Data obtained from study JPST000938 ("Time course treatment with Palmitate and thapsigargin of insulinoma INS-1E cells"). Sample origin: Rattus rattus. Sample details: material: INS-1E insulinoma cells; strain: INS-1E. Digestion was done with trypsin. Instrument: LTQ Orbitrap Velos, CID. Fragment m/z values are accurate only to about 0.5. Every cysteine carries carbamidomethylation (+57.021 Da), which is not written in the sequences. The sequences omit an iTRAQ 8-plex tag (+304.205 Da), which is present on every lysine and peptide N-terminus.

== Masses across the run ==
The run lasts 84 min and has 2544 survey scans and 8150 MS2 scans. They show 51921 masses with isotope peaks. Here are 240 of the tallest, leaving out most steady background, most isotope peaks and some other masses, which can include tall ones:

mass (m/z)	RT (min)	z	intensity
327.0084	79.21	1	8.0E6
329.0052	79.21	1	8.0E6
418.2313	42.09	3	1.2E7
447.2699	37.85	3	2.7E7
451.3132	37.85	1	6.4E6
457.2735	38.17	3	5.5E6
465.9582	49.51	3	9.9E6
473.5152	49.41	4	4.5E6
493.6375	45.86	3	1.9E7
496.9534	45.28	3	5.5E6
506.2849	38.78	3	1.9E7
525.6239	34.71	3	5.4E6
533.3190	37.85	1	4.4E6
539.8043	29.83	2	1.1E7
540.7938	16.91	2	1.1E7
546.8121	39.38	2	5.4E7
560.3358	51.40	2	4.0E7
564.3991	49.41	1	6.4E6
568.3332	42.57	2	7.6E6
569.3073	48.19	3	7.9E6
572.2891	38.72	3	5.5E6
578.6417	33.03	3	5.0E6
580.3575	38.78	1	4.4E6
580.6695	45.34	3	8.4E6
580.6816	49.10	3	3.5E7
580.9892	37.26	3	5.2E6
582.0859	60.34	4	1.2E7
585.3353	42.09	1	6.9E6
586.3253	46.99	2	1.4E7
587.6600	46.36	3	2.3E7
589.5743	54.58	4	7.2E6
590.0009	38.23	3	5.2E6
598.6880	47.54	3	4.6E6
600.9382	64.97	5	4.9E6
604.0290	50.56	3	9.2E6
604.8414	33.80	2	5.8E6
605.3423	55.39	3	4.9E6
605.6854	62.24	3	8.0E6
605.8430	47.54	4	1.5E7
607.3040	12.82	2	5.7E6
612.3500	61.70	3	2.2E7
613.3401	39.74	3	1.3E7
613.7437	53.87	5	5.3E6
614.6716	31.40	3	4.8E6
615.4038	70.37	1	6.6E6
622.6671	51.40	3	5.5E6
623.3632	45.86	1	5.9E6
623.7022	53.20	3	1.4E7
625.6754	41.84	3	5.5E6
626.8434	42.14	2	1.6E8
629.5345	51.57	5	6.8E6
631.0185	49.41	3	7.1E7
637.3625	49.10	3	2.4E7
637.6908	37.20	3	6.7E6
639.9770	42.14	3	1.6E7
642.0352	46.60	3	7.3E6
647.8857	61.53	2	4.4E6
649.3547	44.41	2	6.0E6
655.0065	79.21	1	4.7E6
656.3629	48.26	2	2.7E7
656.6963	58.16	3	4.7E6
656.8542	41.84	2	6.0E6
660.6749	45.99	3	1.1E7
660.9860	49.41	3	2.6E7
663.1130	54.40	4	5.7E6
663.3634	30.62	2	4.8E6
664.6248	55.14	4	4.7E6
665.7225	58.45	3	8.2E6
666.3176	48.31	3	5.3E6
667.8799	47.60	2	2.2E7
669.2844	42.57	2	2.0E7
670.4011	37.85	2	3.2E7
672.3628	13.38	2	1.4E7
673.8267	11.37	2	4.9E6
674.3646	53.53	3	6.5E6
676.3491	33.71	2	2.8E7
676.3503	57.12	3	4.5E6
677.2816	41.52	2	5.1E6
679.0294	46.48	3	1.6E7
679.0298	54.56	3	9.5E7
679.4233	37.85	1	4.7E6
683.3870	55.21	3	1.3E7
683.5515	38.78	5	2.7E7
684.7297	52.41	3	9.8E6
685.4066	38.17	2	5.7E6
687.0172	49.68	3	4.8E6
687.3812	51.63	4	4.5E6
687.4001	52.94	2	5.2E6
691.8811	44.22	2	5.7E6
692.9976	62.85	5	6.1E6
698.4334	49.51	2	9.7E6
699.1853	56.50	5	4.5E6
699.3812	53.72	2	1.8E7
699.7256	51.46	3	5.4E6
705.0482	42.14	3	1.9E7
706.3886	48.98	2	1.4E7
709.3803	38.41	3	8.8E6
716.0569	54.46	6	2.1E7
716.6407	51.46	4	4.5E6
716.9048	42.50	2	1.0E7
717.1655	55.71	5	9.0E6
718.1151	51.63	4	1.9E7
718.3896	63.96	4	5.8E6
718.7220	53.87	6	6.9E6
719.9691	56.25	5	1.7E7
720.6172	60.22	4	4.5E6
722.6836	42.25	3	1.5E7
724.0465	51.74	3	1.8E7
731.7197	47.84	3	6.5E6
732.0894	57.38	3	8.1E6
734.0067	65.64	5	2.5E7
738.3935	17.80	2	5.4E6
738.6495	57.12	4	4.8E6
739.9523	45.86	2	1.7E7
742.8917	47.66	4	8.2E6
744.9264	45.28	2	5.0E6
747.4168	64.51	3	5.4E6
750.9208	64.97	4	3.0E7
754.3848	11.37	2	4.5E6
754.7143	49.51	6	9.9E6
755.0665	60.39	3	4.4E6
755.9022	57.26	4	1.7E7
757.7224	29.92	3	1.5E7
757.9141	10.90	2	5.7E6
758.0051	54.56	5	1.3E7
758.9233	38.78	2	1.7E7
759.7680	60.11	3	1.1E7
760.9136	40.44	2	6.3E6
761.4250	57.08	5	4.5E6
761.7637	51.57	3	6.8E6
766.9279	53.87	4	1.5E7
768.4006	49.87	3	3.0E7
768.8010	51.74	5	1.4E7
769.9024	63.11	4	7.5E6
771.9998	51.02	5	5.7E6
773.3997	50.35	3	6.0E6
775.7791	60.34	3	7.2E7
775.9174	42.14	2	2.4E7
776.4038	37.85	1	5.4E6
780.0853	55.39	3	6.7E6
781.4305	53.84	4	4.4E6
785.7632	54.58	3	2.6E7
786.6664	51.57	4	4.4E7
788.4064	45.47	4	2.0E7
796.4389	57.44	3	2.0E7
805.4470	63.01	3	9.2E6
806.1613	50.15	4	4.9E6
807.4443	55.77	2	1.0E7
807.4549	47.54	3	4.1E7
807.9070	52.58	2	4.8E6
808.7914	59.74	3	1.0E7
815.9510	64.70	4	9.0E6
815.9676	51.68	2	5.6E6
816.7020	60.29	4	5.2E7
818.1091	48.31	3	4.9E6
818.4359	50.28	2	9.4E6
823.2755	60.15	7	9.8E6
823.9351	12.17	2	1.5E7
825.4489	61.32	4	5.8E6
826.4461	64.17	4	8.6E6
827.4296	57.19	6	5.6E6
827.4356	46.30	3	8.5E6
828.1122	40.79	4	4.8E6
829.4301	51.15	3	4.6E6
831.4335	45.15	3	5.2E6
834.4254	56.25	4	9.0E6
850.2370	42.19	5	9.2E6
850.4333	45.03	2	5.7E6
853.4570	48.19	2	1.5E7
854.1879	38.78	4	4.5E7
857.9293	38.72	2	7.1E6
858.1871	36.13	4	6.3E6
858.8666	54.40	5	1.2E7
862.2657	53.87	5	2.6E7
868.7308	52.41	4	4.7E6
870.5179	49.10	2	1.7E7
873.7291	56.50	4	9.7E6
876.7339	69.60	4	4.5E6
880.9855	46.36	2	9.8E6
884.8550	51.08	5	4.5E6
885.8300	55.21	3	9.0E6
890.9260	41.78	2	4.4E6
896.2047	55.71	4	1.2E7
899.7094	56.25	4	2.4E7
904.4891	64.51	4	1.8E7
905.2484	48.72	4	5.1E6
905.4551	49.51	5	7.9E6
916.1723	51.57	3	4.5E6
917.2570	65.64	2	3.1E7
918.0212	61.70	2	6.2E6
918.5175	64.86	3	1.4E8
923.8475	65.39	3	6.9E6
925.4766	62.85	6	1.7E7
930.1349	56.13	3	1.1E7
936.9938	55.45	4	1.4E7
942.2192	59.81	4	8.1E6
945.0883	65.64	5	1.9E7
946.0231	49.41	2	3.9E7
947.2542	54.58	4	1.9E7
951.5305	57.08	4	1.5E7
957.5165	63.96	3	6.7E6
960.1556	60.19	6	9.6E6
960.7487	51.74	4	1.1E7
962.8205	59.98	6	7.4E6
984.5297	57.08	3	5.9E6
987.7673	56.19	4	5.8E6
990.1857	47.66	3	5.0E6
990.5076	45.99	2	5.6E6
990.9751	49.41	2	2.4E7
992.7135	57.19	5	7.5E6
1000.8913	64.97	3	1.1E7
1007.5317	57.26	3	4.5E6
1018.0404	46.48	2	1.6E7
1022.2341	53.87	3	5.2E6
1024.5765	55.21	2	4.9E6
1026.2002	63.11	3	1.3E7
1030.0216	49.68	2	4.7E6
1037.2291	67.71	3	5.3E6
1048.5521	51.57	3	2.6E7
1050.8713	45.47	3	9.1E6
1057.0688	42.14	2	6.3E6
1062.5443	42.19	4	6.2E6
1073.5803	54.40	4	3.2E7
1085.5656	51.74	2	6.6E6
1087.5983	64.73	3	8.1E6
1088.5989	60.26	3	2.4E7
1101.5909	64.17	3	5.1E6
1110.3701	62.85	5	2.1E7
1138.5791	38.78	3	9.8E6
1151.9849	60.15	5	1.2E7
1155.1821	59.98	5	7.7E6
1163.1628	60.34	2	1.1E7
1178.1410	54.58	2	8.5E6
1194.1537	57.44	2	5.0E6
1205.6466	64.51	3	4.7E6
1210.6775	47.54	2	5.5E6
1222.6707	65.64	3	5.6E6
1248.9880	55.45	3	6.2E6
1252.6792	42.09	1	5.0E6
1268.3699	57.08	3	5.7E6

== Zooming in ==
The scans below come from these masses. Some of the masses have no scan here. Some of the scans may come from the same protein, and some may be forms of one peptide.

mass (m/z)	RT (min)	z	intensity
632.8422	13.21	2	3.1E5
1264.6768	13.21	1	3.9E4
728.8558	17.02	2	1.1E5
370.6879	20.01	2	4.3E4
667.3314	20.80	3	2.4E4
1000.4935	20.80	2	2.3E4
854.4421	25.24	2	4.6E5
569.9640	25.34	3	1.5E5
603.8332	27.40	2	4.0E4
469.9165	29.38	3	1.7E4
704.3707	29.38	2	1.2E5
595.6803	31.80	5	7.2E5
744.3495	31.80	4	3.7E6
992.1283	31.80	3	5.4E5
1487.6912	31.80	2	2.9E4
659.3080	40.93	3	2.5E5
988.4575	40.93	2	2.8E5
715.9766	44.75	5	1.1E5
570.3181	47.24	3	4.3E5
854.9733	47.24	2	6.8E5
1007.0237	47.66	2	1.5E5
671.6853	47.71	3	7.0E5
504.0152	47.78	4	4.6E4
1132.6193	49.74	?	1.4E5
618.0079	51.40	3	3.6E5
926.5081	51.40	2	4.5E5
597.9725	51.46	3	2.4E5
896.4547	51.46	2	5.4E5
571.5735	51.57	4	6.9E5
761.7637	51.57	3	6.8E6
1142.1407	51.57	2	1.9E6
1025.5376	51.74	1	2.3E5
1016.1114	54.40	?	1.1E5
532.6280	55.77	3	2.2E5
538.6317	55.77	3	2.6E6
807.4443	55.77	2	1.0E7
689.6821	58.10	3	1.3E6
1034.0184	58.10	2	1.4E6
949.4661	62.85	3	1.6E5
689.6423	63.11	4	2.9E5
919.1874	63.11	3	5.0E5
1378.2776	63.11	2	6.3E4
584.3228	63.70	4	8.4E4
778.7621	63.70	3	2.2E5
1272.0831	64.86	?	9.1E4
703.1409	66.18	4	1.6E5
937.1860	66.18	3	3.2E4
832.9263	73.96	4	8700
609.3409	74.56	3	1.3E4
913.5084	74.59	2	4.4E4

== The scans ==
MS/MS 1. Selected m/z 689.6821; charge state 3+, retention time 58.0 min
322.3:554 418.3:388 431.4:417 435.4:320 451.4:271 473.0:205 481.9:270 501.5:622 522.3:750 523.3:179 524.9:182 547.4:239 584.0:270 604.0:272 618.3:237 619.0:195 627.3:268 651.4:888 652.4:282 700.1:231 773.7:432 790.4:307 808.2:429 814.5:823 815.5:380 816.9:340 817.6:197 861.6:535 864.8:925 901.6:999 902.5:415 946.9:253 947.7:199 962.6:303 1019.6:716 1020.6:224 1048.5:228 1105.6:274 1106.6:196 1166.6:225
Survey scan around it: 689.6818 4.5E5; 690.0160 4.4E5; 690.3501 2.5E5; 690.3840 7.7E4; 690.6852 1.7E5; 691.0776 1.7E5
Proposed peptide: IEENATGFSYESLFR
Confidence in the match: confident, 99%
Close rivals: none in contention
Assigned peaks: 322.3 (y2), 418.3 (b1), 435.4 (y3), 451.4 (y7^2), 481.9 (b6^2), 501.5 (b7-18^2), 522.3 (y4), 523.3 (y4 isotope), 524.9 (y8^2), 547.4 (b2), 584.0 (b8^2), 604.0 (y10^2), 627.3 (b9^2), 651.4 (y5), 652.4 (y5 isotope), 700.1 (b10-18^2), 773.7 (b11^2), 790.4 (b4), 808.2 (b12-18^2), 814.5 (y6), 815.5 (y6 isotope), 816.9 (b12^2), 861.6 (b5), 864.8 (b13-18^2), 901.6 (y7), 902.5 (y7 isotope), 946.9 (b14^2), 962.6 (b6), 1019.6 (b7), 1020.6 (b7 isotope), 1048.5 (y8), 1105.6 (y9), 1106.6 (y9 isotope), 1166.6 (b8)

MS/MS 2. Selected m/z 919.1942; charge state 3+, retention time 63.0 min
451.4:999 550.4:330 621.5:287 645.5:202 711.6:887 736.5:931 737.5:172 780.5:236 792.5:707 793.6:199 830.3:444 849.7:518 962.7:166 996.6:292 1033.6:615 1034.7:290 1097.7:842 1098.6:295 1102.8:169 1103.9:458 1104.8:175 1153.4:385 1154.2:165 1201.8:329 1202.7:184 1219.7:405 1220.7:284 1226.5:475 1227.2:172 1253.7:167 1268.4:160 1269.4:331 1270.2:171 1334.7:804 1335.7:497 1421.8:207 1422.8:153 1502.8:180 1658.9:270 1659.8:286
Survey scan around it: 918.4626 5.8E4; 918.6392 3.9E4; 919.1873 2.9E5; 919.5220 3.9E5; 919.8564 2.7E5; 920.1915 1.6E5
Proposed peptide: LNLFIGASVDPAGVTM[Oxidation]IDAVK
Confidence in the match: probable, 90%
Close rivals: none in contention
Assigned peaks: 451.4 (y1), 550.4 (y2), 621.5 (y3), 645.5 (b3), 711.6 (y11^2), 736.5 (y4), 737.5 (y4 isotope), 780.5 (b13^2), 792.5 (b4), 793.6 (b4 isotope), 830.3 (b14^2), 849.7 (y5), 962.7 (b6), 996.6 (y6), 1033.6 (b7), 1034.7 (b7 isotope), 1097.7 (y7), 1098.6 (y7 isotope), 1102.8 (b8-18), 1103.9 (b19^2), 1153.4 (b20^2), 1201.8 (b9-18), 1219.7 (b9), 1220.7 (b9 isotope), 1253.7 (y9), 1334.7 (b10), 1335.7 (b10 isotope), 1421.8 (y11), 1422.8 (y11 isotope), 1502.8 (b12), 1658.9 (b14), 1659.8 (b14 isotope)

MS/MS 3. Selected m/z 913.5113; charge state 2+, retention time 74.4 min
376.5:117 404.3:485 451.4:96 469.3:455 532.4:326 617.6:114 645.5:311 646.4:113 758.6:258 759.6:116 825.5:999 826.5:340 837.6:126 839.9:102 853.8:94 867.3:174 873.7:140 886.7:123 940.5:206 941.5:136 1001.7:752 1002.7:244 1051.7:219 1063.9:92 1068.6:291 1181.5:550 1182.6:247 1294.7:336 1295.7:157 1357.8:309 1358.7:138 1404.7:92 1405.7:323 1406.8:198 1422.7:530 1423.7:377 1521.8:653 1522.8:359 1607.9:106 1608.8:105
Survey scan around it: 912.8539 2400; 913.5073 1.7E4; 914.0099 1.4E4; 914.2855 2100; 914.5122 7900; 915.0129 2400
Proposed peptide: VQLLQDLQDFFR
Confidence in the match: confident, 99%
Close rivals: none in contention
Assigned peaks: 376.5 (a1), 404.3 (b1), 469.3 (y3), 532.4 (b2), 617.6 (a3), 645.5 (b3), 646.4 (b3 isotope), 758.6 (b4), 759.6 (b4 isotope), 825.5 (y6), 826.5 (y6 isotope), 886.7 (b5), 940.5 (y7), 941.5 (y7 isotope), 1001.7 (b6), 1002.7 (b6 isotope), 1068.6 (y8), 1181.5 (y9), 1182.6 (y9 isotope), 1294.7 (y10), 1295.7 (y10 isotope), 1357.8 (b9), 1358.7 (b9 isotope), 1404.7 (y11-18), 1422.7 (y11), 1423.7 (y11 isotope)

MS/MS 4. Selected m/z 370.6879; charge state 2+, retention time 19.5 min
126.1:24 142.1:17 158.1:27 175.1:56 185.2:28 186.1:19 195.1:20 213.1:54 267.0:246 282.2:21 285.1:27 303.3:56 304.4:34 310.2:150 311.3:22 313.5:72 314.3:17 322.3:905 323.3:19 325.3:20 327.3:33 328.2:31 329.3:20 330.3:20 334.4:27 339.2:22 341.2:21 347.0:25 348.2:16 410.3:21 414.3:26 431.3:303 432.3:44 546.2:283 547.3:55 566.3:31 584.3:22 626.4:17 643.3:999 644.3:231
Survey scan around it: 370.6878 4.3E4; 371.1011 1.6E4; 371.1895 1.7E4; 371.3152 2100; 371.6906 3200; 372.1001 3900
Proposed peptide: not identified

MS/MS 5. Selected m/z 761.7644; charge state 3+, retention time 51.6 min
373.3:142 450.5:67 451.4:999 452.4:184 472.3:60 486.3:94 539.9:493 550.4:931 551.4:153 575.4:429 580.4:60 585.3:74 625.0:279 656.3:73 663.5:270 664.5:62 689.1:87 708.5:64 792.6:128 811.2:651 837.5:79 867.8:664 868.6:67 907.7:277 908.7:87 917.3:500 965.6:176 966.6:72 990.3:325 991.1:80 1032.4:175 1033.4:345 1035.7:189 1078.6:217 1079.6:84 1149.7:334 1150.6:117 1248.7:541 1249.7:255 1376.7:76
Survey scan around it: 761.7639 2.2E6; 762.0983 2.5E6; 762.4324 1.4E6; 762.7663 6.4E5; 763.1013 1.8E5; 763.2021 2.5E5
Proposed peptide: FQQEQLAVQDELVK
Confidence in the match: confident, 99%
Close rivals: none in contention
Assigned peaks: 451.4 (y1), 539.9 (b6^2), 550.4 (y2), 551.4 (y2 isotope), 575.4 (b7^2), 580.4 (b2), 625.0 (b8^2), 663.5 (y3), 664.5 (y3 isotope), 689.1 (b9^2), 708.5 (b3), 792.6 (y4), 811.2 (b11^2), 837.5 (b4), 867.8 (b12^2), 907.7 (y5), 908.7 (y5 isotope), 917.3 (b13^2), 965.6 (b5), 966.6 (b5 isotope), 1035.7 (y6), 1078.6 (b6), 1079.6 (b6 isotope), 1149.7 (b7), 1150.6 (b7 isotope), 1248.7 (b8), 1249.7 (b8 isotope), 1376.7 (b9)

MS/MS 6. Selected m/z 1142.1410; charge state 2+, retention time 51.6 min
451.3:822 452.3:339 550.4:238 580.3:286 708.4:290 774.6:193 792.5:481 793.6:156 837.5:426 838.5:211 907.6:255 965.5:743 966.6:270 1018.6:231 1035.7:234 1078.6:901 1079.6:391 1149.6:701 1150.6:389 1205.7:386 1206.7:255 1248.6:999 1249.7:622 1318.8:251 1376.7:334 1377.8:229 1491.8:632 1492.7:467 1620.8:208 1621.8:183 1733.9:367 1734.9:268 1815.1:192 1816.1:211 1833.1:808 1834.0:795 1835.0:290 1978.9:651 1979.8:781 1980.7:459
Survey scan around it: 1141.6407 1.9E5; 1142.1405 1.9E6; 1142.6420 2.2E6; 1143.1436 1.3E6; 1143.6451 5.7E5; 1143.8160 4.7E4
The same neutral mass as scan 5, at another charge and at about the same time. Shared peaks include that scan's b7, b8, b9, y1, y2, y4, y5 and y6.
Proposed peptide: FQQEQLAVQDELVK
Confidence in the match: confident, 99%
Close rivals: none in contention
Assigned peaks: 451.3 (y1), 550.4 (y2), 580.3 (b2), 708.4 (b3), 774.6 (y4-18), 792.5 (y4), 793.6 (y4 isotope), 837.5 (b4), 838.5 (b4 isotope), 907.6 (y5), 965.5 (b5), 966.6 (b5 isotope), 1018.6 (y6-17), 1035.7 (y6), 1078.6 (b6), 1079.6 (b6 isotope), 1149.6 (b7), 1150.6 (b7 isotope), 1205.7 (y8), 1206.7 (y8 isotope), 1248.6 (b8), 1249.7 (b8 isotope), 1318.8 (y9), 1376.7 (b9), 1377.8 (b9 isotope), 1491.8 (b10), 1492.7 (b10 isotope), 1620.8 (b11), 1621.8 (b11 isotope), 1733.9 (b12), 1734.9 (b12 isotope), 1815.1 (y13-17 or b13-18), 1833.1 (b13), 1834.0 (b13 isotope)

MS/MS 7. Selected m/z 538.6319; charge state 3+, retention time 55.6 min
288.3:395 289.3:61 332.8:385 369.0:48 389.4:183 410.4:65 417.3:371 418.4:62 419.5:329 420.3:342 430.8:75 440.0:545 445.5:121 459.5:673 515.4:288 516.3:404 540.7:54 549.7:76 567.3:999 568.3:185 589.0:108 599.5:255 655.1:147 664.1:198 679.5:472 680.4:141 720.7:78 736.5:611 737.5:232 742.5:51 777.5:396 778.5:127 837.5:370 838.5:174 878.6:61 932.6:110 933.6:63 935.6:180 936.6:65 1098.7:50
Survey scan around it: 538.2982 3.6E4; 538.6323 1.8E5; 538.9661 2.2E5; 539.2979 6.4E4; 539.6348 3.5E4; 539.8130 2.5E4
Proposed peptide: DFPLTGYVELR
Confidence in the match: confident, 99%
Close rivals: none in contention
Assigned peaks: 288.3 (y2), 332.8 (b3^2), 369.0 (y6^2), 389.4 (b4^2), 410.4 (y7-18^2), 417.3 (y3), 418.4 (y3 isotope), 419.5 (y7^2), 420.3 (b1), 430.8 (b5-18^2), 440.0 (b5^2), 459.5 (b6-18^2), 515.4 (y9-18^2), 516.3 (y4), 567.3 (b2), 568.3 (b2 isotope), 589.0 (y10-18^2), 599.5 (b8^2), 655.1 (b9-18^2), 664.1 (b9^2), 679.5 (y5), 680.4 (y5 isotope), 720.7 (b10^2), 736.5 (y6), 737.5 (y6 isotope), 777.5 (b4), 778.5 (b4 isotope), 837.5 (y7), 838.5 (y7 isotope), 878.6 (b5), 932.6 (y8-18), 933.6 (y8-18 isotope), 935.6 (b6), 936.6 (b6 isotope), 1098.7 (b7)

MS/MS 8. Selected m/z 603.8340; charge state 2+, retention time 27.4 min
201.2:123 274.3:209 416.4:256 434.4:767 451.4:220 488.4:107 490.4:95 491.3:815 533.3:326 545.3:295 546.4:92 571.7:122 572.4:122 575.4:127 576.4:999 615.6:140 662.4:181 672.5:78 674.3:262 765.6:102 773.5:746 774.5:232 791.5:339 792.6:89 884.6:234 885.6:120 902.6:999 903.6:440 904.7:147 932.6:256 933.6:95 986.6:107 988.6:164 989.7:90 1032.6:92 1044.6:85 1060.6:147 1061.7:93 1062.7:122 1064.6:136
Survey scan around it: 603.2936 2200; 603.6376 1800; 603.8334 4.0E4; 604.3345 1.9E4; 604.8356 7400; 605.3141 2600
Proposed peptide: EVEELQR
Confidence in the match: confident, 99%
Close rivals: none in contention
Assigned peaks: 416.4 (y3), 434.4 (b1), 533.3 (b2), 545.3 (y4), 546.4 (y4 isotope), 662.4 (b3), 674.3 (y5), 773.5 (y6), 774.5 (y6 isotope), 791.5 (b4), 792.6 (b4 isotope), 1032.6 (b6)

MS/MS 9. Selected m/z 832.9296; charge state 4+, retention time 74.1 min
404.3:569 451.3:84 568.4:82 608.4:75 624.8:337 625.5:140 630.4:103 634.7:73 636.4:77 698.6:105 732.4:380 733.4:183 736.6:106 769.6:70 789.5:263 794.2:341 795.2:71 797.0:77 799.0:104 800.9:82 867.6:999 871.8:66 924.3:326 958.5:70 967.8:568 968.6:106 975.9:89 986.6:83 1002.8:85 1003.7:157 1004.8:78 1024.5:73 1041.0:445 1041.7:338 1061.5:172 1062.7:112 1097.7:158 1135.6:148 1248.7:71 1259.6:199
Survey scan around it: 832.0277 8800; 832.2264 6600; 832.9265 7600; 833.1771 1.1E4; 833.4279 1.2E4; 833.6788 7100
Proposed peptide: VPFTEEQLFSIFDIVPGLEYCEVHR
Confidence in the match: probable, 90%
Close rivals: none in contention
Assigned peaks: 404.3 (b1), 568.4 (b7^2), 624.8 (b8^2), 630.4 (b3-18 or y10^2), 698.6 (b9^2), 732.4 (y18^3), 736.6 (y12^2), 794.2 (y13^2), 867.6 (y14^2), 924.3 (y15^2), 958.5 (y16-18^2), 967.8 (y16^2), 975.9 (y24^3), 1041.0 (y17^2), 1097.7 (y18^2), 1135.6 (b7), 1248.7 (b8), 1259.6 (y10)

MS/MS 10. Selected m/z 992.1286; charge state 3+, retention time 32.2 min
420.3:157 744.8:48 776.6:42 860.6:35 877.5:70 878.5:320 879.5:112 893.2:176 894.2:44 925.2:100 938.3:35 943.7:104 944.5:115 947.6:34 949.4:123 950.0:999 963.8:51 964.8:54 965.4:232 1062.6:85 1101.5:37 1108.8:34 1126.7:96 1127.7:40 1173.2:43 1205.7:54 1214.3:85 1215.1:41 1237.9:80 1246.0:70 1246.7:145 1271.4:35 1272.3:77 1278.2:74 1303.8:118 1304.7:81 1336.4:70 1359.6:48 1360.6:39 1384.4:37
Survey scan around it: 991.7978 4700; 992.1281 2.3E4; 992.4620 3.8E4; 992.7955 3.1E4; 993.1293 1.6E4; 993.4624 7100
Proposed peptide: DFQYNEEEM[Oxidation]RADKEEM[Oxidation]NR
Confidence in the match: probable, 90%
Close rivals: none in contention
Assigned peaks: 420.3 (b1), 744.8 (b9-18^2), 925.2 (b12^2), 944.5 (a5), 1101.5 (b6), 1126.7 (y6), 1127.7 (y6 isotope), 1205.7 (b14^2), 1278.2 (y17^2), 1359.6 (b8), 1360.6 (b8 isotope)

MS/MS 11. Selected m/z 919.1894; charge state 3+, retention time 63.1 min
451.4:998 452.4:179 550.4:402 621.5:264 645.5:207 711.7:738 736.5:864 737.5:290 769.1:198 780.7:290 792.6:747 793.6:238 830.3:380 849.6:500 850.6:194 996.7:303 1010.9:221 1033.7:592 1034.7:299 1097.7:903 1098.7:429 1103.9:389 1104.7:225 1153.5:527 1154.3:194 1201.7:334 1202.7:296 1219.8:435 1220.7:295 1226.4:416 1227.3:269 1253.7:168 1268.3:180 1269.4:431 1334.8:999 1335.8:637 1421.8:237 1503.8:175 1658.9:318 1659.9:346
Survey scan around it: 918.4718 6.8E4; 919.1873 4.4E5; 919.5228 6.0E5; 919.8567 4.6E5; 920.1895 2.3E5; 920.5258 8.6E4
Same precursor as scan 2 and at about the same time. Shared peaks include scan 2's y3, y4, y5, y6, y7, y9, y11 and y11^2.
Proposed peptide: LNLFIGASVDPAGVTM[Oxidation]IDAVK
Confidence in the match: confident, 99%
Close rivals: none in contention
Assigned peaks: 451.4 (y1), 452.4 (y1 isotope), 550.4 (y2), 621.5 (y3), 645.5 (b3), 711.7 (y11^2), 736.5 (y4), 737.5 (y4 isotope), 769.1 (y12^2), 780.7 (b13^2), 792.6 (b4), 793.6 (b4 isotope), 830.3 (b14^2), 849.6 (y5), 850.6 (y5 isotope), 996.7 (y6), 1010.9 (b17^2), 1033.7 (b7), 1034.7 (b7 isotope), 1097.7 (y7), 1098.7 (y7 isotope), 1103.9 (b19^2), 1153.5 (b20^2), 1201.7 (b9-18), 1202.7 (b9-18 isotope), 1219.8 (b9), 1220.7 (b9 isotope), 1253.7 (y9), 1334.8 (b10), 1335.8 (b10 isotope), 1421.8 (y11), 1658.9 (b14), 1659.9 (b14 isotope)

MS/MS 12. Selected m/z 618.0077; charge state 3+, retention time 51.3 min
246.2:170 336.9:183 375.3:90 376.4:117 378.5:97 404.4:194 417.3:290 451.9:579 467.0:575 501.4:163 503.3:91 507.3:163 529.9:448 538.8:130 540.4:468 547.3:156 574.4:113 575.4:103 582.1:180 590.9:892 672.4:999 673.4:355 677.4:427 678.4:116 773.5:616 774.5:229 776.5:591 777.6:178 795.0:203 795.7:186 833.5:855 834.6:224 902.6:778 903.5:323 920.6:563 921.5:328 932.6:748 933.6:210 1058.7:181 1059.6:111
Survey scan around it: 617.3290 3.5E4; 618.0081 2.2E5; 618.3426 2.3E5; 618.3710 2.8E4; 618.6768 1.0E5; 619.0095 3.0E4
Proposed peptide: SDLGVGVFTPTVEAR
Confidence in the match: confident, 99%
Close rivals: none in contention
Assigned peaks: 246.2 (y2), 336.9 (y6^2), 375.3 (y3), 378.5 (y7-18^2), 417.3 (b6^2), 467.0 (b7^2), 501.4 (y9-18^2), 507.3 (b2), 538.8 (y10^2), 540.4 (b8^2), 575.4 (y5), 582.1 (b9-18^2), 590.9 (b9^2), 672.4 (y6), 677.4 (b4), 678.4 (b4 isotope), 773.5 (y7), 774.5 (y7 isotope), 776.5 (b5), 777.6 (b5 isotope), 795.0 (b13-18^2), 833.5 (b6), 834.6 (b6 isotope), 920.6 (y8), 921.5 (y8 isotope), 932.6 (b7), 933.6 (b7 isotope)

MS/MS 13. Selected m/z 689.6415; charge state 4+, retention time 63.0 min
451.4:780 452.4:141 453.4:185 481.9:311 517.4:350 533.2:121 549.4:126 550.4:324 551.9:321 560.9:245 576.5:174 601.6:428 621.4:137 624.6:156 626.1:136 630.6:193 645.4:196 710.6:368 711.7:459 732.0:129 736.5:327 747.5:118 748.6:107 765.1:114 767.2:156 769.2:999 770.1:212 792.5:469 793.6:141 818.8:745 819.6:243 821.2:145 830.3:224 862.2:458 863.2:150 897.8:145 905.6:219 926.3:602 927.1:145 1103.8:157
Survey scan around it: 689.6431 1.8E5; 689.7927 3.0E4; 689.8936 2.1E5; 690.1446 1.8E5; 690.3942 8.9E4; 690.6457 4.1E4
Same neutral mass as scan 11, at another charge and at about the same time. The peaks in common include scan 11's b4, b14^2, y1, y2, y3, y4, y11^2 and y12^2.
Proposed peptide: LNLFIGASVDPAGVTM[Oxidation]IDAVK
Confidence in the match: confident, 99%
Close rivals: none in contention
Assigned peaks: 451.4 (y1), 452.4 (y1 isotope), 549.4 (y7^2), 550.4 (y2), 621.4 (y3), 645.4 (b3), 711.7 (y11^2), 736.5 (y4), 769.2 (y12^2), 792.5 (b4), 793.6 (b4 isotope), 818.8 (y13^2), 821.2 (b14-18^2), 830.3 (b14^2), 862.2 (y14^2), 897.8 (y15^2), 905.6 (b5), 926.3 (y16^2), 1103.8 (b19^2 or y19-18^2)

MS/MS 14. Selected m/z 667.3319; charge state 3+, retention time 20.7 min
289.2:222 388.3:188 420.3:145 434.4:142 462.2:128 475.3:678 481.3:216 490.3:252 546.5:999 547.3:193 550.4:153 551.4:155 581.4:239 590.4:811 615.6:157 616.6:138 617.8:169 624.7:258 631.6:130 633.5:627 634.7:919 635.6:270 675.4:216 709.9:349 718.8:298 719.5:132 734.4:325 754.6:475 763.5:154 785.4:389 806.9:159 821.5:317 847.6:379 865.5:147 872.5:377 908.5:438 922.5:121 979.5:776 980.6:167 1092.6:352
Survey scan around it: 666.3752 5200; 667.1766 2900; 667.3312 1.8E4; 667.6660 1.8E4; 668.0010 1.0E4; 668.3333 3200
Proposed peptide: EDSGTAGGISSTSASVNR
Confidence in the match: confident, 99%
Close rivals: none in contention
Assigned peaks: 289.2 (y2), 388.3 (y3), 434.4 (b1), 475.3 (y4), 490.3 (b8^2), 546.5 (y5), 547.3 (y5 isotope), 581.4 (b10-18^2), 590.4 (b10^2), 633.5 (y6), 675.4 (b12-18^2 or b4-18), 734.4 (y7), 754.6 (b14-18^2), 763.5 (b14^2), 806.9 (b15^2), 821.5 (y8), 847.6 (b16-18^2), 865.5 (b6), 908.5 (y9), 922.5 (b7), 979.5 (b8), 980.6 (b8 isotope), 1092.6 (b9)

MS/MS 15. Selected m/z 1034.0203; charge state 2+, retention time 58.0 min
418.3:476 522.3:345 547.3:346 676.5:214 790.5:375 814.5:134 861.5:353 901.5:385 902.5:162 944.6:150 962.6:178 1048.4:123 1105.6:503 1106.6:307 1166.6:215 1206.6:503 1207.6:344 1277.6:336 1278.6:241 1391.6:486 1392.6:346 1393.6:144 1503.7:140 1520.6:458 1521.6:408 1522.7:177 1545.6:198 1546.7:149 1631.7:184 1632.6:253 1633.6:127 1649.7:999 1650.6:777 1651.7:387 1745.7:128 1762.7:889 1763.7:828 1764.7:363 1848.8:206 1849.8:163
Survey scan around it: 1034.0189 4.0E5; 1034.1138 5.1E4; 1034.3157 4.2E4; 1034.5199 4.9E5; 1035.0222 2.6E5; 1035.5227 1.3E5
The same neutral mass as scan 1, in a different charge state and at about the same time. Recurring here: scan 1's b5, b6, b8, y4, y6, y7, y8 and y9.
Proposed peptide: IEENATGFSYESLFR
Confidence in the match: confident, 99%
Close rivals: none in contention
Assigned peaks: 418.3 (b1), 522.3 (y4), 547.3 (b2), 676.5 (b3), 790.5 (b4), 814.5 (y6), 861.5 (b5), 901.5 (y7), 902.5 (y7 isotope), 944.6 (b6-18), 962.6 (b6), 1048.4 (y8), 1105.6 (y9), 1106.6 (y9 isotope), 1166.6 (b8), 1206.6 (y10), 1207.6 (y10 isotope), 1277.6 (y11), 1278.6 (y11 isotope), 1391.6 (y12), 1392.6 (y12 isotope), 1503.7 (y13-17), 1520.6 (y13), 1521.6 (y13 isotope), 1545.6 (b11), 1546.7 (b11 isotope), 1631.7 (y14-18), 1632.6 (b12 or y14-17), 1649.7 (y14), 1650.6 (y14 isotope), 1745.7 (b13)

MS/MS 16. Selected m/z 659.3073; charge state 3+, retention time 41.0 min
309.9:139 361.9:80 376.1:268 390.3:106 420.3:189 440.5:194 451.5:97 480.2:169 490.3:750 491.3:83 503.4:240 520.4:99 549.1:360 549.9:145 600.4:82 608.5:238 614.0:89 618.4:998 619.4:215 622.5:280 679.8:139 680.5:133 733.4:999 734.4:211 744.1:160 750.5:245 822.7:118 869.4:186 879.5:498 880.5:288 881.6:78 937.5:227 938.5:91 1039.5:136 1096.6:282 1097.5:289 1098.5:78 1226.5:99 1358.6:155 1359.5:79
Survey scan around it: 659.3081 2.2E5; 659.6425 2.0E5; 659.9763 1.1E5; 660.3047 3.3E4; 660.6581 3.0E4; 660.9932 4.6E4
Proposed peptide: ANPYECGFDPTSSAR
Confidence in the match: confident, 99%
Close rivals: none in contention
Assigned peaks: 309.9 (y6^2), 420.3 (y4), 440.5 (b5^2 or y8^2), 490.3 (b2), 491.3 (b2 isotope), 503.4 (y5-18), 520.4 (b6^2), 549.1 (b7^2 or y10^2), 600.4 (y6-18), 614.0 (y11^2), 618.4 (y6), 619.4 (y6 isotope), 622.5 (b8^2), 679.8 (b9^2), 733.4 (y7), 734.4 (y7 isotope), 744.1 (y13^2), 750.5 (b4), 822.7 (b12^2), 879.5 (b5), 937.5 (y9), 938.5 (y9 isotope), 1039.5 (b6), 1096.6 (b7), 1097.5 (y10), 1098.5 (y10 isotope), 1226.5 (y11), 1358.6 (b9), 1359.5 (b9 isotope)

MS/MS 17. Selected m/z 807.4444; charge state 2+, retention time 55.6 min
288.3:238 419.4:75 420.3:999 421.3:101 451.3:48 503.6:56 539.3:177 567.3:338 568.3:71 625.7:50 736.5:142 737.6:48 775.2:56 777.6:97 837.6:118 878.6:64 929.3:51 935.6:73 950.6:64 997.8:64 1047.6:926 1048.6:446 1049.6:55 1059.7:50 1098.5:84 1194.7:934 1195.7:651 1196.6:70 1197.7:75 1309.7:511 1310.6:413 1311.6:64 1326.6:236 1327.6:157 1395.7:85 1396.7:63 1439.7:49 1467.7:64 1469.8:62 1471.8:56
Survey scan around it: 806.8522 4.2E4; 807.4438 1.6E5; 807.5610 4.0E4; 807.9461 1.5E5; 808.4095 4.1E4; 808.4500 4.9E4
Same neutral mass as scan 7, in a different charge state and at about the same time. Recurring here: that scan's b4, b5, b6, b7, y2, y6, y7 and y7^2.
Proposed peptide: DFPLTGYVELR
Confidence in the match: confident, 99%
Close rivals: none in contention
Assigned peaks: 288.3 (y2), 419.4 (y7^2), 420.3 (b1), 421.3 (b1 isotope), 539.3 (a2), 567.3 (b2), 568.3 (b2 isotope), 736.5 (y6), 737.6 (y6 isotope), 777.6 (b4), 837.6 (y7), 878.6 (b5), 935.6 (b6), 950.6 (y8), 1047.6 (y9), 1048.6 (y9 isotope), 1098.5 (b7), 1194.7 (y10), 1195.7 (y10 isotope), 1197.7 (b8), 1326.6 (b9), 1327.6 (b9 isotope), 1439.7 (b10)

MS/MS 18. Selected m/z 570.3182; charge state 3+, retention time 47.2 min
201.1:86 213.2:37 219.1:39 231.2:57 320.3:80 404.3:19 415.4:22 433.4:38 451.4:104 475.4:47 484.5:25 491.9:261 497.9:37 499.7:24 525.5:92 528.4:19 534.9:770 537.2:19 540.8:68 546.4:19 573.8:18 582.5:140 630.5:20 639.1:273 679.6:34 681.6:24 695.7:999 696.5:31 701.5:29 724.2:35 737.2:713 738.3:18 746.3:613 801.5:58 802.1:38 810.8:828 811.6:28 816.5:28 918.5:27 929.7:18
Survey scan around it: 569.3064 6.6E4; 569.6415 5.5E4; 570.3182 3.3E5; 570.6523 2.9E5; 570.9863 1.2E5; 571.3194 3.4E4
Proposed peptide: VAPEEHPVLLTEA
Confidence in the match: confident, 99%
Close rivals: none in contention
Assigned peaks: 201.1 (y2-18), 219.1 (y2), 320.3 (y3), 404.3 (b1), 433.4 (y4), 475.4 (b2), 484.5 (b6^2), 546.4 (y5), 582.5 (b8^2), 639.1 (b9^2), 695.7 (b10^2), 701.5 (b4), 737.2 (b11-18^2), 746.3 (b11^2), 801.5 (b12-18^2), 810.8 (b12^2)

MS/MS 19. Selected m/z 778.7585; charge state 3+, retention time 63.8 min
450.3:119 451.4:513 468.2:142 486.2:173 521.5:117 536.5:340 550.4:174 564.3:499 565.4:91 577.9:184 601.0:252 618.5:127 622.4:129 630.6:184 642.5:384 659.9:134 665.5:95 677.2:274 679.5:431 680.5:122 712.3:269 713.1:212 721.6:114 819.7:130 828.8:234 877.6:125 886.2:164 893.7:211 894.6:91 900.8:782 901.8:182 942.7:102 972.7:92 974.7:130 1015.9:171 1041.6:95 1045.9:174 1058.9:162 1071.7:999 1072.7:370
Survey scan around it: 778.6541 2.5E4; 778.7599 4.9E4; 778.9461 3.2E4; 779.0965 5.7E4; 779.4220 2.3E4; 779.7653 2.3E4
Proposed peptide: SLLEM[Oxidation]M[Oxidation]LESALTDIK
Confidence in the match: confident, 99%
Close rivals: none in contention
Assigned peaks: 451.4 (y1), 564.3 (y2), 565.4 (y2 isotope), 577.9 (b7^2), 618.5 (b3), 642.5 (b8^2), 679.5 (y3), 680.5 (y3 isotope), 828.8 (b12^2), 886.2 (b13^2), 893.7 (y5), 942.7 (b14^2), 1041.6 (b6)

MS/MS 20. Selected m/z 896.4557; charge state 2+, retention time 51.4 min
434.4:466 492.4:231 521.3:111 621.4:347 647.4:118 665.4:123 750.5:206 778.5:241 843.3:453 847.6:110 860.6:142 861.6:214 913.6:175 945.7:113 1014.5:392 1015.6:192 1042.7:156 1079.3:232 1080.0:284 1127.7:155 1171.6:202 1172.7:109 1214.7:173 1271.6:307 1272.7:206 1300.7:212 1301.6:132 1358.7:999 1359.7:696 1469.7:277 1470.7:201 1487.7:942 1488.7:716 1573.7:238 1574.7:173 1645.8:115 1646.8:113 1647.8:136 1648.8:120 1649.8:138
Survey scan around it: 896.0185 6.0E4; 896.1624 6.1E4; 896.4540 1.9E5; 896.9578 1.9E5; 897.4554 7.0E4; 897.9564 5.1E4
Proposed peptide: ESGSLTYEEFLGR
Confidence in the match: confident, 99%
Close rivals: none in contention
Assigned peaks: 434.4 (b1), 492.4 (y4), 521.3 (b2), 621.4 (y5), 647.4 (b4-18), 665.4 (b4), 750.5 (y6 or a5), 778.5 (b5), 861.6 (b6-18), 913.6 (y7), 1014.5 (y8), 1015.6 (y8 isotope), 1042.7 (b7), 1127.7 (y9), 1171.6 (b8), 1172.7 (b8 isotope), 1214.7 (y10), 1271.6 (y11), 1272.7 (y11 isotope), 1300.7 (b9), 1301.6 (b9 isotope), 1358.7 (y12), 1359.7 (y12 isotope)

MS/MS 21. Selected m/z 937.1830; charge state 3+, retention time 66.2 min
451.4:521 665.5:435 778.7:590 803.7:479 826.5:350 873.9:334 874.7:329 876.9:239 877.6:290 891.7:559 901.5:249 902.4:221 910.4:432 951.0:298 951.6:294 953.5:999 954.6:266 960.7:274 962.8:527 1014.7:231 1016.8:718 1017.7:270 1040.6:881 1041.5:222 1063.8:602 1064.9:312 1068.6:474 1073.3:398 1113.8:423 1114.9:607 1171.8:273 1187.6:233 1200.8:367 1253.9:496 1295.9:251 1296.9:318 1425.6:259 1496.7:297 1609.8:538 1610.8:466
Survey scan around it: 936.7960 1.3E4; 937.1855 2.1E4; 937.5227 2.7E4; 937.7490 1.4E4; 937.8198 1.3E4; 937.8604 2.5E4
Proposed peptide: YNEDLELEDAIHTAILTLK
Confidence in the match: confident, 99%
Close rivals: none in contention
Assigned peaks: 451.4 (y1), 665.5 (y3), 778.7 (y4), 826.5 (b4), 873.9 (b12^2), 891.7 (y5), 951.0 (b14-18^2), 962.8 (y6), 1016.8 (b15^2), 1063.8 (y7), 1064.9 (y7 isotope), 1068.6 (b6), 1073.3 (b16^2), 1114.9 (y17^2), 1200.8 (y8), 1295.9 (y9-18), 1425.6 (b9), 1496.7 (b10), 1609.8 (b11), 1610.8 (b11 isotope)

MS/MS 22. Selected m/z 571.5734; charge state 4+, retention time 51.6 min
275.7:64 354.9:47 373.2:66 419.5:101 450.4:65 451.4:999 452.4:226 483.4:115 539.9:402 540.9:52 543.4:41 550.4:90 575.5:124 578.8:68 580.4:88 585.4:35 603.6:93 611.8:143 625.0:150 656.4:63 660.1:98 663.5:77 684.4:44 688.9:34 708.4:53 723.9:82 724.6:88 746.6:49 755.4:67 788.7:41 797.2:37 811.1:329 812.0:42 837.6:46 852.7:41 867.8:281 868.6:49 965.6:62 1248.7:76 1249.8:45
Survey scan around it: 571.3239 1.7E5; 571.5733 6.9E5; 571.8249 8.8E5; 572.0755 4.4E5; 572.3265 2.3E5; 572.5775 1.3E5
Same neutral mass as scan 6, in a different charge state and at about the same time. Recurring here: that scan's b2, b3, b4, b5, b8, y1 and y2.
Proposed peptide: FQQEQLAVQDELVK
Confidence in the match: confident, 99%
Close rivals: none in contention
Assigned peaks: 275.7 (y2^2), 419.5 (b4^2), 451.4 (y1), 483.4 (b5^2), 539.9 (b6^2), 550.4 (y2), 575.5 (b7^2), 580.4 (b2), 603.6 (y8^2), 625.0 (b8^2), 660.1 (y9^2), 663.5 (y3), 688.9 (b9^2), 708.4 (b3), 723.9 (y10^2), 746.6 (b10^2), 788.7 (y11^2), 811.1 (b11^2), 837.6 (b4), 852.7 (y12^2), 867.8 (b12^2), 965.6 (b5), 1248.7 (b8), 1249.8 (b8 isotope)

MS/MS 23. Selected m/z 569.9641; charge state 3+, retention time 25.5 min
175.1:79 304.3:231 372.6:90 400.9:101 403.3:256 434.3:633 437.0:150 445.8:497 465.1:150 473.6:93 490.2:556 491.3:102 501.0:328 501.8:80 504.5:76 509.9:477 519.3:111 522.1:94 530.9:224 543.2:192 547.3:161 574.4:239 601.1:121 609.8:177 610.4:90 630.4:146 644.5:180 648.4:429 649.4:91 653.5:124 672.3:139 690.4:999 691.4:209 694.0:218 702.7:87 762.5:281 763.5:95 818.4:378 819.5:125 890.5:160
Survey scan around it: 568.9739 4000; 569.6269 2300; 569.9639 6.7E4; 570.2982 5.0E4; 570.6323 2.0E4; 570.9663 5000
Proposed peptide: ELTNQQEASVER
Confidence in the match: confident, 99%
Close rivals: none in contention
Assigned peaks: 175.1 (y1), 304.3 (y2), 400.9 (y7-18^2), 403.3 (y3), 434.3 (b1), 445.8 (b5^2), 490.2 (y4), 491.3 (y4 isotope), 501.0 (b6-18^2), 509.9 (b6^2), 519.3 (a2), 530.9 (y9^2), 547.3 (b2), 574.4 (b7^2), 609.8 (b8^2), 630.4 (b3-18), 644.5 (b9-18^2), 648.4 (b3), 649.4 (b3 isotope), 653.5 (b9^2), 672.3 (y6-18), 690.4 (y6), 691.4 (y6 isotope), 694.0 (b10-18^2), 762.5 (b4), 763.5 (b4 isotope), 818.4 (y7), 819.5 (y7 isotope), 890.5 (b5)

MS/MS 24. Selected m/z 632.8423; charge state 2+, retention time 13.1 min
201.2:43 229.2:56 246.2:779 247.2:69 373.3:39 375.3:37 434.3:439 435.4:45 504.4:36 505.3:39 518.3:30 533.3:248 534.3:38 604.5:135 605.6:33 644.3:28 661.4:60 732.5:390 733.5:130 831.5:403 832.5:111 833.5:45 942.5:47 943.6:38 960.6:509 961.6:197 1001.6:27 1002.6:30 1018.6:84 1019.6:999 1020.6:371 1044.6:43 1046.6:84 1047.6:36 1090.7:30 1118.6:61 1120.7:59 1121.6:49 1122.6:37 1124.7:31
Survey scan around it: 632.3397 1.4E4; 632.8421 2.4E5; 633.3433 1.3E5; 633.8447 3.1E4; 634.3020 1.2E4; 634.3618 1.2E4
Proposed peptide: EVAQTADAR
Confidence in the match: confident, 99%
Close rivals: none in contention
Assigned peaks: 229.2 (y2-17), 246.2 (y2), 434.3 (b1), 435.4 (b1 isotope), 505.3 (a2), 533.3 (y5 or b2), 604.5 (b3), 605.6 (b3 isotope), 644.3 (y6-17), 661.4 (y6), 732.5 (y7), 733.5 (y7 isotope), 831.5 (y8), 832.5 (y8 isotope), 833.5 (b5), 1001.6 (b7-18), 1002.6 (b7-17), 1019.6 (b7), 1020.6 (b7 isotope), 1090.7 (b8)

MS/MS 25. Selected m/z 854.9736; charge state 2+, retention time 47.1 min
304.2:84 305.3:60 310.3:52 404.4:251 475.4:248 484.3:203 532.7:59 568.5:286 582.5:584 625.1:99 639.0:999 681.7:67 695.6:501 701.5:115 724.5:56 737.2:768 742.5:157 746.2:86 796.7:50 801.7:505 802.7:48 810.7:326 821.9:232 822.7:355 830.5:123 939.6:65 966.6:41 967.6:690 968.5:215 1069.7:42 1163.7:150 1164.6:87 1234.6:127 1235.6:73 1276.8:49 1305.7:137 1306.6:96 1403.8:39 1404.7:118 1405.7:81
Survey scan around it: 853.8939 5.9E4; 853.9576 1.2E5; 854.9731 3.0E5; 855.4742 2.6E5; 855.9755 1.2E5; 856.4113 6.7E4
Same neutral mass as scan 18, in a different charge state and at about the same time. Shared peaks include scan 18's b2, b4, b6^2, b8^2, b9^2, b10^2, b11^2 and b12^2.
Proposed peptide: VAPEEHPVLLTEA
Confidence in the match: confident, 99%
Close rivals: none in contention
Assigned peaks: 404.4 (b1), 475.4 (b2), 484.3 (b6^2), 582.5 (b8^2), 639.0 (b9^2), 695.6 (b10^2), 701.5 (b4), 724.5 (y7-18), 737.2 (b11-18^2), 742.5 (y7), 746.2 (b11^2), 801.7 (b12-18^2), 810.7 (b12^2), 830.5 (b5), 939.6 (a6), 967.6 (b6), 968.5 (b6 isotope), 1163.7 (b8), 1164.6 (b8 isotope), 1234.6 (y11), 1235.6 (y11 isotope), 1276.8 (b9), 1305.7 (y12), 1306.6 (y12 isotope)

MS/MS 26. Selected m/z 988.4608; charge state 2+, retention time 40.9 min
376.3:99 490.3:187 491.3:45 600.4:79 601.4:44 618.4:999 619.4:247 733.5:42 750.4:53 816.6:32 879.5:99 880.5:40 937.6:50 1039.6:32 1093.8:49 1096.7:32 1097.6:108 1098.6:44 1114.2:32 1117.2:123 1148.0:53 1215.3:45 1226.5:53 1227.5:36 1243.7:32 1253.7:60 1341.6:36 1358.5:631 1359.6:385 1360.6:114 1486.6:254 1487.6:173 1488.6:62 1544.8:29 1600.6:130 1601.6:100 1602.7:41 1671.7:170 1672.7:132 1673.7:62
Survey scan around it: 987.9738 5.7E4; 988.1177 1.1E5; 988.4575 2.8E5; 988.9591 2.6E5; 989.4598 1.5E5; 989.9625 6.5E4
The same neutral mass as scan 16, at another charge and at about the same time. Shared peaks include that scan's b4, b5, b6, b7, b9, y6, y9 and y10.
Proposed peptide: ANPYECGFDPTSSAR
Confidence in the match: confident, 99%
Close rivals: none in contention
Assigned peaks: 376.3 (b1), 490.3 (b2), 491.3 (b2 isotope), 600.4 (y6-18), 618.4 (y6), 619.4 (y6 isotope), 750.4 (b4), 879.5 (b5), 937.6 (y9), 1039.6 (b6), 1096.7 (b7), 1097.6 (y10), 1098.6 (y10 isotope), 1243.7 (b8), 1341.6 (b9-17), 1358.5 (b9), 1359.6 (b9 isotope), 1486.6 (y13), 1487.6 (y13 isotope), 1600.6 (y14), 1601.6 (y14 isotope)

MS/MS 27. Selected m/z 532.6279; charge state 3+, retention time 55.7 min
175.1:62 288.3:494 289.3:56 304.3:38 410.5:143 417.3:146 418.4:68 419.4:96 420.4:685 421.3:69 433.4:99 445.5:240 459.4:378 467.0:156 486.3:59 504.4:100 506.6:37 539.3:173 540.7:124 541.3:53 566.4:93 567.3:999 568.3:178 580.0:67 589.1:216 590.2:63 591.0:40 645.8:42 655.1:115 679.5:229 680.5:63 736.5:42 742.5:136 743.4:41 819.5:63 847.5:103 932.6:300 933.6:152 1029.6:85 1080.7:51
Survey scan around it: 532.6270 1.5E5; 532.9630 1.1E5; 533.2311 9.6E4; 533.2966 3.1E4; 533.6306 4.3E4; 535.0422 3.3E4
Against scan 7, the neutral mass is about 18.01 Da lighter. Recurring here: that scan's b1, b2, y2, y3, y5 and y6. Moved by the same mass, divided by the ion's charge: that scan's b7 to 1080.7, b9^2 to 655.1, y7 to 819.5, y7^2 to 410.5.
Proposed peptide: DFPLT[Dehydrated]GYVELR
Confidence in the match: probable, 90%
Close rivals: none in contention
Assigned peaks: 175.1 (y1), 288.3 (y2), 410.5 (y7^2), 417.3 (y3), 420.4 (b1), 421.3 (b1 isotope), 459.4 (b6^2), 467.0 (y8^2), 506.6 (y9-18^2), 539.3 (a2), 540.7 (b7^2), 567.3 (b2), 568.3 (b2 isotope), 580.0 (y10-18^2), 589.1 (y10^2), 655.1 (b9^2), 679.5 (y5), 680.5 (y5 isotope), 736.5 (y6), 819.5 (y7), 932.6 (y8), 933.6 (y8 isotope), 1029.6 (y9), 1080.7 (b7)

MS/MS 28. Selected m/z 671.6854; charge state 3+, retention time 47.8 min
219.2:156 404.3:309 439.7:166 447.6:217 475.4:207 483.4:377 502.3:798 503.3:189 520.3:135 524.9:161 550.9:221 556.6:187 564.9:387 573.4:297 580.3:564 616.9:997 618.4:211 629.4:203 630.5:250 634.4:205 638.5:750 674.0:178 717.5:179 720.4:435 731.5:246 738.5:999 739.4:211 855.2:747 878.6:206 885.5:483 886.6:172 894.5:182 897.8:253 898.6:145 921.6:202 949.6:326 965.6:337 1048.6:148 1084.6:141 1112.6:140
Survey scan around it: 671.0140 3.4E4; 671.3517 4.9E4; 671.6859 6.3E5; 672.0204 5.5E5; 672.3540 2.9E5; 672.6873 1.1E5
Proposed peptide: VVDLM[Dioxidation]AYM[Oxidation]ASKE
Confidence in the match: probable, 90%
Close rivals: none in contention
Assigned peaks: 404.3 (b1), 475.4 (a2), 483.4 (b6^2), 524.9 (y6^2), 564.9 (b7^2), 580.3 (y2), 618.4 (b3), 629.4 (b8-18^2), 638.5 (b8^2), 674.0 (b9^2), 717.5 (b10^2), 731.5 (b4), 738.5 (y4), 739.4 (y4 isotope), 885.5 (y5), 886.6 (y5 isotope), 894.5 (b5), 965.6 (b6), 1048.6 (y6)

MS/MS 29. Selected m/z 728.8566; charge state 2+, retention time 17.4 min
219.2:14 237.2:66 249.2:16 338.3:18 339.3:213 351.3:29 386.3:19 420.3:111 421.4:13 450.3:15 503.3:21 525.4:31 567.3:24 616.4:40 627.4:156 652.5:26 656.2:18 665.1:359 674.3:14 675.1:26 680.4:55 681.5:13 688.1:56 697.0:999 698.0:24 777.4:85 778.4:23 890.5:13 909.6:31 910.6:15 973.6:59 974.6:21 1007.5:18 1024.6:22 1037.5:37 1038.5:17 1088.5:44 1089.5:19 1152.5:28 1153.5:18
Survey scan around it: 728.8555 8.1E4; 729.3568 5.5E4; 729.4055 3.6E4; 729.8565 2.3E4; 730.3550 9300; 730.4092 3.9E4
Proposed peptide: DM[Oxidation]IPTEM[Oxidation]QR
Confidence in the match: probable, 90%
Close rivals: none in contention
Assigned peaks: 420.3 (b1), 421.4 (b1 isotope), 450.3 (y3), 567.3 (b2), 652.5 (a3), 777.4 (y6), 778.4 (y6 isotope), 1007.5 (b6), 1037.5 (y8), 1038.5 (y8 isotope)

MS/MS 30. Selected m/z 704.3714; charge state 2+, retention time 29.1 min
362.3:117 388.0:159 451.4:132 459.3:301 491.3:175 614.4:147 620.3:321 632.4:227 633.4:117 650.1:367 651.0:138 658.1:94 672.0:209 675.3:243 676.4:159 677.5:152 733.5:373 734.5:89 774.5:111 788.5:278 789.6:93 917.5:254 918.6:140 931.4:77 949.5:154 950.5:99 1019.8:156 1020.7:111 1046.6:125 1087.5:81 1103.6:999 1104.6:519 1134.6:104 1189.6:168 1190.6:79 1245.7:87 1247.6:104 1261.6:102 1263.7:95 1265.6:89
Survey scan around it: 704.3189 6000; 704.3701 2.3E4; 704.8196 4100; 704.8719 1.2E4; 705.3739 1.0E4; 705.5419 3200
Proposed peptide: GEELSEANVR
Confidence in the match: confident, 99%
Close rivals: none in contention
Assigned peaks: 362.3 (b1), 459.3 (y4), 491.3 (b2), 620.3 (b3), 675.3 (y6), 733.5 (b4), 734.5 (b4 isotope), 788.5 (y7), 789.6 (y7 isotope), 917.5 (y8), 918.6 (y8 isotope), 931.4 (b6-18), 949.5 (b6), 950.5 (b6 isotope), 1046.6 (y9), 1134.6 (b8)

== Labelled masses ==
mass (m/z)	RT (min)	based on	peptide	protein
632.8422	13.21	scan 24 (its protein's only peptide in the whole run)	EVAQTADAR	Plcg1 (rests on one peptide)
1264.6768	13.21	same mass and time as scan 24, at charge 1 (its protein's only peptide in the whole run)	EVAQTADAR	Plcg1 (rests on one peptide)
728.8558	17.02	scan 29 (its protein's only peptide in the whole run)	DM[Oxidation]IPTEM[Oxidation]QR	Arhgef1 (rests on one peptide)
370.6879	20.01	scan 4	unassigned	-
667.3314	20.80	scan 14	EDSGTAGGISSTSASVNR	Ubr4
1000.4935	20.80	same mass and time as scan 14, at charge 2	EDSGTAGGISSTSASVNR	Ubr4
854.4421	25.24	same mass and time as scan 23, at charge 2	ELTNQQEASVER	Dctn1
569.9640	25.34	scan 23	ELTNQQEASVER	Dctn1
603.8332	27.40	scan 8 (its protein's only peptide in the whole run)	EVEELQR	Rmdn3 (rests on one peptide)
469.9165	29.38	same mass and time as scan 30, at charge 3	GEELSEANVR	Dctn1
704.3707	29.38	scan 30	GEELSEANVR	Dctn1
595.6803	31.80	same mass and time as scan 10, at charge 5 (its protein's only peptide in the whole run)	DFQYNEEEM[Oxidation]RADKEEM[Oxidation]NR	Atp6v1c1 (rests on one peptide)
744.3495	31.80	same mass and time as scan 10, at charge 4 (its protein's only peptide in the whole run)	DFQYNEEEM[Oxidation]RADKEEM[Oxidation]NR	Atp6v1c1 (rests on one peptide)
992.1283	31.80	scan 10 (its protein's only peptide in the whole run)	DFQYNEEEM[Oxidation]RADKEEM[Oxidation]NR	Atp6v1c1 (rests on one peptide)
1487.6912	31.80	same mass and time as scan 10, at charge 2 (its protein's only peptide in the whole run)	DFQYNEEEM[Oxidation]RADKEEM[Oxidation]NR	Atp6v1c1 (rests on one peptide)
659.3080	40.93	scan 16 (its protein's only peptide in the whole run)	ANPYECGFDPTSSAR	Mt-nd3 (rests on one peptide)
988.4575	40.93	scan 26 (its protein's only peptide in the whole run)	ANPYECGFDPTSSAR	Mt-nd3 (rests on one peptide)
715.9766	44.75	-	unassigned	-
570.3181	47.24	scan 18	VAPEEHPVLLTEA	Actg1 (or a close relative)
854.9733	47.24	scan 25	VAPEEHPVLLTEA	Actg1 (or a close relative)
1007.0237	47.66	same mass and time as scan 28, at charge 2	VVDLM[Dioxidation]AYM[Oxidation]ASKE	Gapdh
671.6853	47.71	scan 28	VVDLM[Dioxidation]AYM[Oxidation]ASKE	Gapdh
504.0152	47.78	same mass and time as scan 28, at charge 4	VVDLM[Dioxidation]AYM[Oxidation]ASKE	Gapdh
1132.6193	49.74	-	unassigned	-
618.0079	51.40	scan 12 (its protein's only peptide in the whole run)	SDLGVGVFTPTVEAR	Receptor-type tyrosine-protein phosphatase F (Q4JFC6) (rests on one peptide)
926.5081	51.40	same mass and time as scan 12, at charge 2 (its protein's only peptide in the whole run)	SDLGVGVFTPTVEAR	Receptor-type tyrosine-protein phosphatase F (Q4JFC6) (rests on one peptide)
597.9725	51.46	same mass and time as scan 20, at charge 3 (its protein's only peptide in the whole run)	ESGSLTYEEFLGR	Rnf141 (rests on one peptide)
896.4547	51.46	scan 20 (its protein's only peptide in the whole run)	ESGSLTYEEFLGR	Rnf141 (rests on one peptide)
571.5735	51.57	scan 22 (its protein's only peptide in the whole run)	FQQEQLAVQDELVK	Chchd6 (rests on one peptide)
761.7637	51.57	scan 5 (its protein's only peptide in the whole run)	FQQEQLAVQDELVK	Chchd6 (rests on one peptide)
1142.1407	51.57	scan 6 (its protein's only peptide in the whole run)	FQQEQLAVQDELVK	Chchd6 (rests on one peptide)
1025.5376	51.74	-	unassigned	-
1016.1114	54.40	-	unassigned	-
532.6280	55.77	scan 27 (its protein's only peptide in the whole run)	DFPLT[Dehydrated]GYVELR	Ndufs3 (rests on one peptide)
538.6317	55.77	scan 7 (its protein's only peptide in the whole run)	DFPLTGYVELR	Ndufs3 (rests on one peptide)
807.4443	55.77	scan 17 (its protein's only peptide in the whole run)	DFPLTGYVELR	Ndufs3 (rests on one peptide)
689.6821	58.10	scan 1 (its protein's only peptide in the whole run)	IEENATGFSYESLFR	Mitd1 (rests on one peptide)
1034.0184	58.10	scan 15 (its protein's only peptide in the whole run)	IEENATGFSYESLFR	Mitd1 (rests on one peptide)
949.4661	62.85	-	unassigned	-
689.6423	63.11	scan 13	LNLFIGASVDPAGVTM[Oxidation]IDAVK	Ubr4
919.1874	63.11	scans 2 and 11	LNLFIGASVDPAGVTM[Oxidation]IDAVK	Ubr4
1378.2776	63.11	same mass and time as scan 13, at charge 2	LNLFIGASVDPAGVTM[Oxidation]IDAVK	Ubr4
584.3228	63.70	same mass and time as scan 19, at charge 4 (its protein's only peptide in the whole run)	SLLEM[Oxidation]M[Oxidation]LESALTDIK	Nbeal2 (rests on one peptide)
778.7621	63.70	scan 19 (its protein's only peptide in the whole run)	SLLEM[Oxidation]M[Oxidation]LESALTDIK	Nbeal2 (rests on one peptide)
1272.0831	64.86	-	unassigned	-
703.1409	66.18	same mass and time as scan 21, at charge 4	YNEDLELEDAIHTAILTLK	Psma2
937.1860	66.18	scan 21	YNEDLELEDAIHTAILTLK	Psma2
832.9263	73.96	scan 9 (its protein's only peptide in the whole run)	VPFTEEQLFSIFDIVPGLEYCEVHR	Rbm45 (rests on one peptide)
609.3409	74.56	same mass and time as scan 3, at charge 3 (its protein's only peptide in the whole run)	VQLLQDLQDFFR	Srgap2 (rests on one peptide)
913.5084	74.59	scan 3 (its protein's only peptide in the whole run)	VQLLQDLQDFFR	Srgap2 (rests on one peptide)

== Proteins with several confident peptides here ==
- Scans 2, 11, 13 and 14: 2 peptides of E3 ubiquitin-protein ligase UBR4 (Ubr4, Q2TL32, Rattus norvegicus). These scans cover residues 2401-2421 and 3788-3805 of its 5194 residues.
- Scans 23 and 30: 2 peptides of Dynactin subunit 1 (Dctn1, P28023, Rattus norvegicus). These scans cover residues 532-543 and 962-971 of its 1280 residues.